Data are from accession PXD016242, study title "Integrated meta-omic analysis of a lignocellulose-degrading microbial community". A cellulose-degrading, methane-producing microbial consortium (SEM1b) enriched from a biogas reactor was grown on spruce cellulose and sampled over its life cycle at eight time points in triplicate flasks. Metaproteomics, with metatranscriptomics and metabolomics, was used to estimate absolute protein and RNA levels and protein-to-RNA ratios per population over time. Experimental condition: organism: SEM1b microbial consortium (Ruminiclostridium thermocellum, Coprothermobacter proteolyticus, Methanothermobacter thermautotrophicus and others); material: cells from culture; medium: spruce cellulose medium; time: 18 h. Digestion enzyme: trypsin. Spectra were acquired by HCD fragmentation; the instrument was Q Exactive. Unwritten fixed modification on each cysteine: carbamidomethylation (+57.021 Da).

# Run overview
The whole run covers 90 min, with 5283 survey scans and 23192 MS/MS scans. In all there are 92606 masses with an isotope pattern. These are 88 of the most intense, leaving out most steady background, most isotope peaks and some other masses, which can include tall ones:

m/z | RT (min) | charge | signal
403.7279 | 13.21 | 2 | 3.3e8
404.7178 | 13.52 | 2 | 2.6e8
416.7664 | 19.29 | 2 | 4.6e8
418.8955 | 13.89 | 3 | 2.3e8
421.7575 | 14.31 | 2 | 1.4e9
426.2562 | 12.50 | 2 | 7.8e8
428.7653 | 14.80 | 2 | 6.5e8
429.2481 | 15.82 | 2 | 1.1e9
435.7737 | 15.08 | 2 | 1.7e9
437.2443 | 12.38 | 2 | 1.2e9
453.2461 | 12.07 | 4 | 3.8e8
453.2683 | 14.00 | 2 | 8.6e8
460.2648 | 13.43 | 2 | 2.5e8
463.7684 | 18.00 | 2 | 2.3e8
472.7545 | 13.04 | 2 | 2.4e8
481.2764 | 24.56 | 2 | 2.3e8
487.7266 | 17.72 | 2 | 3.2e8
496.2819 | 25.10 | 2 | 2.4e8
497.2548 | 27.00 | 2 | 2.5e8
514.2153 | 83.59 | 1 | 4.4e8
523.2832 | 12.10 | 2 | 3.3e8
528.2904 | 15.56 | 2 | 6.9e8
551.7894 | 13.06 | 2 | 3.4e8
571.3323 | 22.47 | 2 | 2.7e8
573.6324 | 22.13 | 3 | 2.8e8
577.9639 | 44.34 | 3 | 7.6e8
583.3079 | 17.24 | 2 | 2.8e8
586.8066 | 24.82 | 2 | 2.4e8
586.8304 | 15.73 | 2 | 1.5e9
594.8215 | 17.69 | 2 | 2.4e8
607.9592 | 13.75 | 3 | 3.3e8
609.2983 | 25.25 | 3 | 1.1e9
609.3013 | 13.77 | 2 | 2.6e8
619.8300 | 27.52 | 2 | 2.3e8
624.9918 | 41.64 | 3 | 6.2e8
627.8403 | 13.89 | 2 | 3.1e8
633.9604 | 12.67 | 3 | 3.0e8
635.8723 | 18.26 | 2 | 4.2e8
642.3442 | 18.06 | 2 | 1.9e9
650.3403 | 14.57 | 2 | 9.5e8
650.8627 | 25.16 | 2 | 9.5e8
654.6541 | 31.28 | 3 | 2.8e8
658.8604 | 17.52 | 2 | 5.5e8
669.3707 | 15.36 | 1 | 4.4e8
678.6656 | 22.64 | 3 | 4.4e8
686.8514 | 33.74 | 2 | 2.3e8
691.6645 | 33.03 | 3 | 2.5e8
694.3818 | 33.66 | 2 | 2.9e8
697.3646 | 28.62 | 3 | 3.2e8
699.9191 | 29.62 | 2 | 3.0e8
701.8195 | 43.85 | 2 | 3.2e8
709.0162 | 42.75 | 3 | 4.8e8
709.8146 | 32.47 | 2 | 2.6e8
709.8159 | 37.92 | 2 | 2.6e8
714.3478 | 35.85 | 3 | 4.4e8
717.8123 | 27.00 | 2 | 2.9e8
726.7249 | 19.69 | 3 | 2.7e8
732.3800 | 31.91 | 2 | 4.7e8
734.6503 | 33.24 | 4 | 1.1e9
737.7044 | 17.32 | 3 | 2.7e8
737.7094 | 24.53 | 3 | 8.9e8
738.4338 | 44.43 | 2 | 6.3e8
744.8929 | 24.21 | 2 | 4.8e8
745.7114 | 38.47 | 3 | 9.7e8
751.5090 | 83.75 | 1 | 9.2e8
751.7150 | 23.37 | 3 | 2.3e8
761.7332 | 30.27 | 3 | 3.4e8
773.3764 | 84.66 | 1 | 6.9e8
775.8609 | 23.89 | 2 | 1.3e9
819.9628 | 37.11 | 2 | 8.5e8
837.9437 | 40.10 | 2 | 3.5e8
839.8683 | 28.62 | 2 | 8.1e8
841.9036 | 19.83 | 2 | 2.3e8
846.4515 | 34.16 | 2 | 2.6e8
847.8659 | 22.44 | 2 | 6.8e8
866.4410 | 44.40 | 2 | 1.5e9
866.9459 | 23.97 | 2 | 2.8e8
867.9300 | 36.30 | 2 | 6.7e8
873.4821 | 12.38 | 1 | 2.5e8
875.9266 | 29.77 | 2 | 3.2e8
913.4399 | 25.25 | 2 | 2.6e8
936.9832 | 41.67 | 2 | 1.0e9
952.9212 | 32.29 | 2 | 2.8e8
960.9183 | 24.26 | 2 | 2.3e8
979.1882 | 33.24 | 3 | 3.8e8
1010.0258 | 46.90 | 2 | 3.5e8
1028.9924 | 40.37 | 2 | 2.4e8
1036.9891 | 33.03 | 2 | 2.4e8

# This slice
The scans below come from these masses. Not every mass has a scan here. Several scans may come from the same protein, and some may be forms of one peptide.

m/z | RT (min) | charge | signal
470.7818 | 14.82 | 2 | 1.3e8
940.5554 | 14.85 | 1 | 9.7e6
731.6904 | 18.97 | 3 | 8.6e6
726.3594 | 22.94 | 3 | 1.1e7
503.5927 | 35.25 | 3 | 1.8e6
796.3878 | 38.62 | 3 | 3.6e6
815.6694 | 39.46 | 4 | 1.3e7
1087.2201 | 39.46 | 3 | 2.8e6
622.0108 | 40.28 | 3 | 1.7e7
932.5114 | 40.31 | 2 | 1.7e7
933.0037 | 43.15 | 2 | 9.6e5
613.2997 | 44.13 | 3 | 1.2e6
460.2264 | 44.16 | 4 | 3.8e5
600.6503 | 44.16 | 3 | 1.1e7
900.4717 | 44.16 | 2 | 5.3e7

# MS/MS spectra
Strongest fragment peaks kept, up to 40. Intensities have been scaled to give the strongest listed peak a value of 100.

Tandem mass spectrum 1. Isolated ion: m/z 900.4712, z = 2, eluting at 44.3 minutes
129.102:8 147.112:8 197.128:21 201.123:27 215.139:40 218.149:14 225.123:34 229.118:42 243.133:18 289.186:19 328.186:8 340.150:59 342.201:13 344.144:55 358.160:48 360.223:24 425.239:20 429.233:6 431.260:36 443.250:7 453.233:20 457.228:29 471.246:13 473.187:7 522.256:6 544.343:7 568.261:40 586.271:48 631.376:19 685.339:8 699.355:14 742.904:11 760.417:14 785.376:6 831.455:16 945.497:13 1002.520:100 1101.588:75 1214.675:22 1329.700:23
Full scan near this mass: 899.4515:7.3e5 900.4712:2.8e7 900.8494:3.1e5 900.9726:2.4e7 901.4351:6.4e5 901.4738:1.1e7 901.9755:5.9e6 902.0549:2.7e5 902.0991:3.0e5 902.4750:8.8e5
Fragment ions:
147.11,y1
218.15,y2
289.19,y3
360.22,y4
431.26,y5
544.34,y6
631.38,y7
760.42,y8
831.46,y9
945.50,y10
1002.52,y11
1101.59,y12
1214.68,y13
1329.70,y14
243.13,b2
358.16,b3
471.25,b4
586.27,b5
699.36,b6
129.10,y1-18
201.12,y2-17
225.12,b2-18
340.15,b3-18
453.23,b4-18
568.26,b5-18
215.14,a2
443.25,a4
229.12,internal LD
328.19,internal DIV
342.20,internal LDL
344.14,internal DLD
457.23,internal LDLD
Best candidate: ELDLDIVGNAESIAAAAK (confidence 99%)
From: Methyl-coenzyme M reductase I subunit beta (mcrB, O27236, Methanothermobacter thermautotrophicus)

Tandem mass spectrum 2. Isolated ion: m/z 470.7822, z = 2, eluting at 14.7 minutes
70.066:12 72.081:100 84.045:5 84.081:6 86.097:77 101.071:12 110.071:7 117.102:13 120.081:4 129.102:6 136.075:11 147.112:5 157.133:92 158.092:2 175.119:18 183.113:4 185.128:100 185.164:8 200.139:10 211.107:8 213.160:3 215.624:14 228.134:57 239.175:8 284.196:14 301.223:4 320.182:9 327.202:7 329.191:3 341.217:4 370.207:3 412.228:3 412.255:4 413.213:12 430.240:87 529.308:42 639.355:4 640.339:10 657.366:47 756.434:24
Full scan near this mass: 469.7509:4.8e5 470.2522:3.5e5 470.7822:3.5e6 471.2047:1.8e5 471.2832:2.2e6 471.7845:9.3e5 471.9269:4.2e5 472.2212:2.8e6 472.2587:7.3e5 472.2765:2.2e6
Fragment ions:
175.12,y1
430.24,y4
215.62,y4(2+)
529.31,y5
657.37,y6
756.43,y7
185.13,b2
284.20,b3
412.26,b4
158.09,y1-17
412.23,y4-18
413.21,y4-17
639.36,y6-18
640.34,y6-17
320.18,y6-18(2+)
370.21,y7-17(2+)
157.13,a2
185.16,internal LV-28
200.14,internal VQ-28
213.16,internal LV
228.13,internal VQ
327.20,internal VQV
341.22,internal LVQ
70.07,imm. P
72.08,imm. V
84.05,imm. Q-17
86.10,imm. L/I
101.07,imm. Q
Best candidate: ALVQVPSAR (confidence 99%)
From: Methyl-coenzyme M reductase I subunit beta (mcrB, O27236, Methanothermobacter thermautotrophicus)

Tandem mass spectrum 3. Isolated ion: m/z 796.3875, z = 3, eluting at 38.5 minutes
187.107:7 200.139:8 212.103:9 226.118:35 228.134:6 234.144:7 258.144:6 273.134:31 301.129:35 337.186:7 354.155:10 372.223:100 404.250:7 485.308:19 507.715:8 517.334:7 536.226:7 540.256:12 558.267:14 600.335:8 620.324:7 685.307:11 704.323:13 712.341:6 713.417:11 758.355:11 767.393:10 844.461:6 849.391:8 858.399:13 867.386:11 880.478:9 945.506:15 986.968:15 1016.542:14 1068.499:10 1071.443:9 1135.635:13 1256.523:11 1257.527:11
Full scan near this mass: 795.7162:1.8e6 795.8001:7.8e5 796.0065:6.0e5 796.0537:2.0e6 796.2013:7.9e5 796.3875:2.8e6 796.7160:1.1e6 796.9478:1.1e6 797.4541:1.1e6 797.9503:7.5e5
Fragment ions:
372.22,y3
485.31,y4
600.34,y5
713.42,y6
844.46,y7
945.51,y8
1016.54,y9
704.32,b6
867.39,b7
1071.44,b9
1256.52,b11
258.14,y2-17
187.11,internal SV
200.14,internal NI-28
226.12,internal PQ
228.13,internal NI
1257.53,b11 isotope
Best candidate: YPQSVEYM[+15.9949]GANIATMLDIPQK as its M+2 isotope (confidence 98%)
From: Methyl-coenzyme M reductase I subunit beta (mcrB, O27236, Methanothermobacter thermautotrophicus)

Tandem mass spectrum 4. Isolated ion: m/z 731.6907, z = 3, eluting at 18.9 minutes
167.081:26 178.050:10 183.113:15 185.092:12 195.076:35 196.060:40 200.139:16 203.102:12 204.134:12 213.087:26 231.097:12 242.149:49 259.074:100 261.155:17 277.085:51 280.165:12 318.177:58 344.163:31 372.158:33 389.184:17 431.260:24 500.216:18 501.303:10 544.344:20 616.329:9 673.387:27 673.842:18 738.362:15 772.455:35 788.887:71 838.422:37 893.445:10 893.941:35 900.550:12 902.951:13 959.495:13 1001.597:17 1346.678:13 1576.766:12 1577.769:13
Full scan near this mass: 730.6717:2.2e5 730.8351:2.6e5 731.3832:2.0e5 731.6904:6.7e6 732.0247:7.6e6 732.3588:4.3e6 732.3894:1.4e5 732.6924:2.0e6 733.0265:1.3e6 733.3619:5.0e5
Fragment ions:
204.13,y2
261.16,y3
318.18,y4
431.26,y5
544.34,y6
673.39,y7
772.46,y8
900.55,y9
1001.60,y10
501.30,y10(2+)
616.33,y12(2+)
1346.68,y13
673.84,y13(2+)
738.36,y14(2+)
1576.77,y15
788.89,y15(2+)
838.42,y16(2+)
277.09,b2
893.45,y17-18(2+)
893.94,y17-17(2+)
213.09,b2-64
259.07,b2-18
372.16,b3-18
500.22,b4-18
203.10,internal TE-28
231.10,internal TE
242.15,internal IQ
389.18,internal M[+15.9949]IQ
1577.77,y15 isotope
Best candidate: EM[+15.9949]IQVTEDDDTKVELLGGGK (confidence 99%)
From: Methyl-coenzyme M reductase I subunit beta (mcrB, O27236, Methanothermobacter thermautotrophicus)

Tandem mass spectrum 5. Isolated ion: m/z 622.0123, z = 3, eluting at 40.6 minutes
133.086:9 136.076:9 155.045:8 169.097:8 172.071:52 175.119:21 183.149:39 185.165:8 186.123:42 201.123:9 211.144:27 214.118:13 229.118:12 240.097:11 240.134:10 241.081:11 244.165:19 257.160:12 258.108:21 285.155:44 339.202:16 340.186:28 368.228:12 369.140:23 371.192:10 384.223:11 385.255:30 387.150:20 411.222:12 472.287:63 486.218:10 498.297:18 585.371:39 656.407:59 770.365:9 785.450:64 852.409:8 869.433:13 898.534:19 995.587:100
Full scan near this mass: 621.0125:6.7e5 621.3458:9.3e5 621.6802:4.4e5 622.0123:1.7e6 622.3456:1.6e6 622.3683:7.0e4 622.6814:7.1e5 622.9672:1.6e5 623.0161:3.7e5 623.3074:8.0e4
Fragment ions:
175.12,y1
385.26,y3
472.29,y4
585.37,y5
656.41,y6
785.45,y7
898.53,y8
995.59,y9
498.30,y9(2+)
172.07,b2
285.16,b3
384.22,b4
770.37,b7
869.43,b8
368.23,y3-17
155.05,b2-17
852.41,b8-17
257.16,a3
183.15,internal PL-28
201.12,internal LS
211.14,internal PL
229.12,internal VE
240.10,internal EQ-18
258.11,internal EQ
340.19,internal PLE
369.14,internal EEQ-18
387.15,internal EEQ
411.22,internal PLEA
486.22,internal VEEQ
Best candidate: GNLVEEQVPLEALSPLR (confidence 99%)
From: Methyl-coenzyme M reductase I subunit beta (mcrB, O27236, Methanothermobacter thermautotrophicus)

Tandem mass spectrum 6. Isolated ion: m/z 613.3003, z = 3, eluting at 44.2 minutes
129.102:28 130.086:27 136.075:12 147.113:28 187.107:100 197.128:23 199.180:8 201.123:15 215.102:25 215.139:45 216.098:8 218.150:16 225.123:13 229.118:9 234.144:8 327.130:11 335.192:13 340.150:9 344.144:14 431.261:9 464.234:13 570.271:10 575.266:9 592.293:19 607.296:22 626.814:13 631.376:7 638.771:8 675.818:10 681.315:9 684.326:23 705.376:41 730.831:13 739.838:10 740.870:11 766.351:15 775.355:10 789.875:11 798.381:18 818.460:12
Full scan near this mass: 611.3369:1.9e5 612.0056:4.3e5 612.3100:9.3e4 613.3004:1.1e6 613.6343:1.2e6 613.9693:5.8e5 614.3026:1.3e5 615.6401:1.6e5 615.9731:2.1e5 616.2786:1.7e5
Compared with scan 1, this peptide measures about 37.95 Da heavier. Recurring here: scan 1's y1, y2, y5 and y7.
Fragment ions:
147.11,y1
218.15,y2
431.26,y5
631.38,y7
570.27,y12(2+)
626.81,y13(2+)
684.33,y14(2+)
740.87,y15(2+)
129.10,y1-18
130.09,y1-17
201.12,y2-17
675.82,y14-17(2+)
789.88,y16-17(2+)
225.12,b2-18
340.15,b3-18
215.14,a2
607.30,precursor-18(3+)
229.12,internal LD
344.14,internal DLD
Best candidate: ELDLDIVGNAESIAAAAK and a calcium ion in place of two protons (+37.947 Da), position not fixed by the fragments (confidence 90%)
From: Methyl-coenzyme M reductase I subunit beta (mcrB, O27236, Methanothermobacter thermautotrophicus)

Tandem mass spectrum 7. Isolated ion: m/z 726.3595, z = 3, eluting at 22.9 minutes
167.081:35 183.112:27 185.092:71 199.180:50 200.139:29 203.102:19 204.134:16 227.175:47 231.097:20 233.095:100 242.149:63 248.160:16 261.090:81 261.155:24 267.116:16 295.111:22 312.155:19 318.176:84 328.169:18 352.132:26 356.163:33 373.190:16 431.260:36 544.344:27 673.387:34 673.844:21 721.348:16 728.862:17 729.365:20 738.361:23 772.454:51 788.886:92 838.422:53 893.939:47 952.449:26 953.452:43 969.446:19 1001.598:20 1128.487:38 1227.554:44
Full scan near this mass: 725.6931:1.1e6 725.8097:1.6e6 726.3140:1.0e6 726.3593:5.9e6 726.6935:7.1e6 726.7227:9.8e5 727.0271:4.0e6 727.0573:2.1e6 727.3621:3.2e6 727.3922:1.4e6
Relative to scan 4, this peptide measures about 15.99 Da lighter. Recurring here: scan 4's y6, y7, y8, y10, y13(2+), y14(2+), y15(2+) and y16(2+). Moved by the same mass: scan 4's b2 to 261.09.
Fragment ions:
204.13,y2
261.16,y3
318.18,y4
431.26,y5
544.34,y6
673.39,y7
772.45,y8
1001.60,y10
673.84,y13(2+)
738.36,y14(2+)
788.89,y15(2+)
838.42,y16(2+)
261.09,b2
729.37,y14-18(2+)
893.94,y17-17(2+)
356.16,b3-18
233.10,a2
199.18,internal LL-28
203.10,internal TE-28
227.18,internal LL
231.10,internal TE
242.15,internal IQ
373.19,internal MIQ
Best candidate: EMIQVTEDDDTKVELLGGGK (confidence 99%)
From: Methyl-coenzyme M reductase I subunit beta (mcrB, O27236, Methanothermobacter thermautotrophicus)

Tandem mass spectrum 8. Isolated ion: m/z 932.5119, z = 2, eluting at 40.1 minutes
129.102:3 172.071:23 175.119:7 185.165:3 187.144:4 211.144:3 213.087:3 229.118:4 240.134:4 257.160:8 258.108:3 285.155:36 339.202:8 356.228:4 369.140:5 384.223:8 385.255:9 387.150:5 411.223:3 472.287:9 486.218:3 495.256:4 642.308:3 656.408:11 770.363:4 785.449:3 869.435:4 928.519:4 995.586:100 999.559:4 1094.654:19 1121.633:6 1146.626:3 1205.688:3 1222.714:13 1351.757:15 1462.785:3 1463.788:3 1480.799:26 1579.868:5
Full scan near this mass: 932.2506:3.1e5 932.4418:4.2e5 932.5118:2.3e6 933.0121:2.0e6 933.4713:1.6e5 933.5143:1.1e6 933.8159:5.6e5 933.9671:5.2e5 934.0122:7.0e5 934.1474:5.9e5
Same neutral mass as scan 5, at another charge and at about the same time. Shared peaks include that scan's b7, b8, y1, y3, y4, y6, y7 and y9.
Fragment ions:
175.12,y1
385.26,y3
472.29,y4
656.41,y6
785.45,y7
995.59,y9
1094.65,y10
1222.71,y11
1351.76,y12
1480.80,y13
1579.87,y14
172.07,b2
285.16,b3
384.22,b4
642.31,b6
770.36,b7
869.44,b8
1205.69,y11-17
1462.79,y13-18
495.26,b5-18
257.16,a3
356.23,a4
211.14,internal PL
229.12,internal VE
258.11,internal EQ
369.14,internal EEQ-18
387.15,internal EEQ
411.22,internal PLEA
486.22,internal VEEQ
1463.79,y13-18 isotope
Best candidate: GNLVEEQVPLEALSPLR (confidence 99%)
From: Methyl-coenzyme M reductase I subunit beta (mcrB, O27236, Methanothermobacter thermautotrophicus)

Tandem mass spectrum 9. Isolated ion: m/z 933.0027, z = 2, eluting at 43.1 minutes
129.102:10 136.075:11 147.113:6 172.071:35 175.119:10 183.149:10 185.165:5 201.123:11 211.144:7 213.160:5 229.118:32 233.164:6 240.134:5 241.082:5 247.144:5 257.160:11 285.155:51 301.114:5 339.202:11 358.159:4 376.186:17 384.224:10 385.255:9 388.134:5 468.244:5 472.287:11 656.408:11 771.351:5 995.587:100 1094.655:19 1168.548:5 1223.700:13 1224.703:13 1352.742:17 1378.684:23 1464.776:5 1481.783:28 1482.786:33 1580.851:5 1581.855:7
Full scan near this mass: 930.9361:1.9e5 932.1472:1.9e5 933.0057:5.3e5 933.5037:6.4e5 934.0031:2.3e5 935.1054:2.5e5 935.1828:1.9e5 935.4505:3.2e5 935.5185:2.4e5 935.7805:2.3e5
Compared with scan 5, this peptide measures about 0.98 Da heavier. The peaks in common include that scan's b2, b3, b4, y1, y3, y4, y6 and y9. Moved by the same mass: scan 5's b7 to 771.35.
Fragment ions:
175.12,y1
385.26,y3
472.29,y4
656.41,y6
995.59,y9
1094.66,y10
1223.70,y11
1352.74,y12
1481.78,y13
1580.85,y14
172.07,b2
285.16,b3
384.22,b4
771.35,b7
257.16,a3
183.15,internal PL-28
185.17,internal LV-28
201.12,internal LS
211.14,internal PL
213.16,internal LV
229.12,internal VE
358.16,internal VEE
388.13,internal EEQ[+0.9840]
1224.70,y11 isotope
1482.79,y13 isotope
1581.86,y14 isotope
Best candidate: GNLVEEQ[+0.9840]VPLEALSPLR (confidence 99%)
From: Methyl-coenzyme M reductase I subunit beta (mcrB, O27236, Methanothermobacter thermautotrophicus)

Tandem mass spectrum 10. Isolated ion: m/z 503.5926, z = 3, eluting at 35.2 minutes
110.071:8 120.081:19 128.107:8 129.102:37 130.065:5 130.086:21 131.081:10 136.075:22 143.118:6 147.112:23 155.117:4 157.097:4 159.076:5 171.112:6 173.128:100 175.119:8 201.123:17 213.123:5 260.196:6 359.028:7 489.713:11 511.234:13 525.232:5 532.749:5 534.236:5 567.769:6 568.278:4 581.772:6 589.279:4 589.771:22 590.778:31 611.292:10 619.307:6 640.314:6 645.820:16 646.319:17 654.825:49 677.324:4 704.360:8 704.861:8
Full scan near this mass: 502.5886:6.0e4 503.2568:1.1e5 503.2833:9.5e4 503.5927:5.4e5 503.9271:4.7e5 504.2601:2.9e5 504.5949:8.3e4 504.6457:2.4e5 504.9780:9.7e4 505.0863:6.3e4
Fragment ions:
147.11,y1
260.20,y2
619.31,y11(2+)
654.83,y12(2+)
704.36,y13(2+)
201.12,b2
129.10,y1-18
130.09,y1-17
645.82,y12-18(2+)
646.32,y12-17(2+)
173.13,a2
143.12,internal VA-28
171.11,internal VA
704.86,y13(2+) isotope
Best candidate: TVAVNLEGIENALK, carrying a calcium ion in place of two protons (+37.947 Da) at an undetermined site (confidence 40%); anything else (confidence 60%)
From: Methyl-coenzyme M reductase I subunit beta (mcrB, O27236, Methanothermobacter thermautotrophicus), if the peptide is right

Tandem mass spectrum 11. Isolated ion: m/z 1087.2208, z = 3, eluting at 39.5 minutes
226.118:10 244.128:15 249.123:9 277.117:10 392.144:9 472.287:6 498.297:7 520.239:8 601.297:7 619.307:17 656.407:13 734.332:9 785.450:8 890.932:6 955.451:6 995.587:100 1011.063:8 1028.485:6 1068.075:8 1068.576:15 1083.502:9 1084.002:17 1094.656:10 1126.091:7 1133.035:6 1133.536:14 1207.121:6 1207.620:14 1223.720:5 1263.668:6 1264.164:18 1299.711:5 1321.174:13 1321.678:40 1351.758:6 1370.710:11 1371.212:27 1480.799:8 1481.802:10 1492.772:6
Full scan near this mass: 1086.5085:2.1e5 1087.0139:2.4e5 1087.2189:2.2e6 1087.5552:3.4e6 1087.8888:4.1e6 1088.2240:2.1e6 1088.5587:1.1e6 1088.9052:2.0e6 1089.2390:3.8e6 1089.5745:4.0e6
Relative to scan 5, this peptide measures about 1395.63 Da heavier. Shared peaks include scan 5's y4, y6, y7, y9 and y9(2+).
Fragment ions:
472.29,y4
656.41,y6
785.45,y7
995.59,y9
498.30,y9(2+)
1094.66,y10
1351.76,y12
1480.80,y13
1068.08,y19(2+)
1207.12,y21(2+)
1263.67,y22(2+)
1321.17,y23(2+)
1370.71,y24(2+)
277.12,b2
392.14,b3
520.24,b4
619.31,b5
734.33,b6
1083.50,b18(2+)
1133.04,b19(2+)
601.30,b5-18
249.12,a2
244.13,internal DK
1068.58,y19(2+) isotope
1084.00,b18(2+) isotope
1133.54,b19(2+) isotope
1207.62,y21(2+) isotope
1371.21,y24(2+) isotope
1481.80,y13 isotope
Best candidate: FEDKVDLYDDRGNLVEEQVPLEALSPLR (confidence 99%)
From: Methyl-coenzyme M reductase I subunit beta (mcrB, O27236, Methanothermobacter thermautotrophicus)

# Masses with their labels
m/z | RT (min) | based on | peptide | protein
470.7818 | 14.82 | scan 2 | ALVQVPSAR | mcrB
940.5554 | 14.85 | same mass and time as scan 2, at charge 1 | ALVQVPSAR | mcrB
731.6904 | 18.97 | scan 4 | EM[+15.9949]IQVTEDDDTKVELLGGGK | mcrB
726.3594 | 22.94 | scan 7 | EMIQVTEDDDTKVELLGGGK | mcrB
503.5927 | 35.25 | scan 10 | TVAVNLEGIENALK, carrying a calcium ion in place of two protons (+37.947 Da) at an undetermined site (only a guess) | mcrB, if the peptide is right
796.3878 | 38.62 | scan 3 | YPQSVEYM[+15.9949]GANIATMLDIPQK as its M+2 isotope | mcrB
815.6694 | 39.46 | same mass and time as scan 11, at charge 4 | FEDKVDLYDDRGNLVEEQVPLEALSPLR | mcrB
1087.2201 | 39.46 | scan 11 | FEDKVDLYDDRGNLVEEQVPLEALSPLR | mcrB
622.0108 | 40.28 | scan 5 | GNLVEEQVPLEALSPLR | mcrB
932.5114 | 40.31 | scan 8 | GNLVEEQVPLEALSPLR | mcrB
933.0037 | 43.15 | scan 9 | GNLVEEQ[+0.9840]VPLEALSPLR | mcrB
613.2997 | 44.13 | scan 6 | ELDLDIVGNAESIAAAAK, carrying a calcium ion in place of two protons (+37.947 Da) at an undetermined site | mcrB
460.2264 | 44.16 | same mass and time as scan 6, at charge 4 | ELDLDIVGNAESIAAAAK with a calcium ion in place of two protons (+37.947 Da) (unlocalised) | mcrB
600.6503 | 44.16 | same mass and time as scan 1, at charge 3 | ELDLDIVGNAESIAAAAK | mcrB
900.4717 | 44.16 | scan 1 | ELDLDIVGNAESIAAAAK | mcrB

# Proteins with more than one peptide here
- Scans 1, 2, 3, 4, 5, 6, 7, 8, 9 and 11: 6 peptides of Methyl-coenzyme M reductase I subunit beta (mcrB, O27236, Methanothermobacter thermautotrophicus). These scans cover residues 4-31, 73-110, 112-120 and 164-184 of its 443 residues. Scan 10 may belong here too.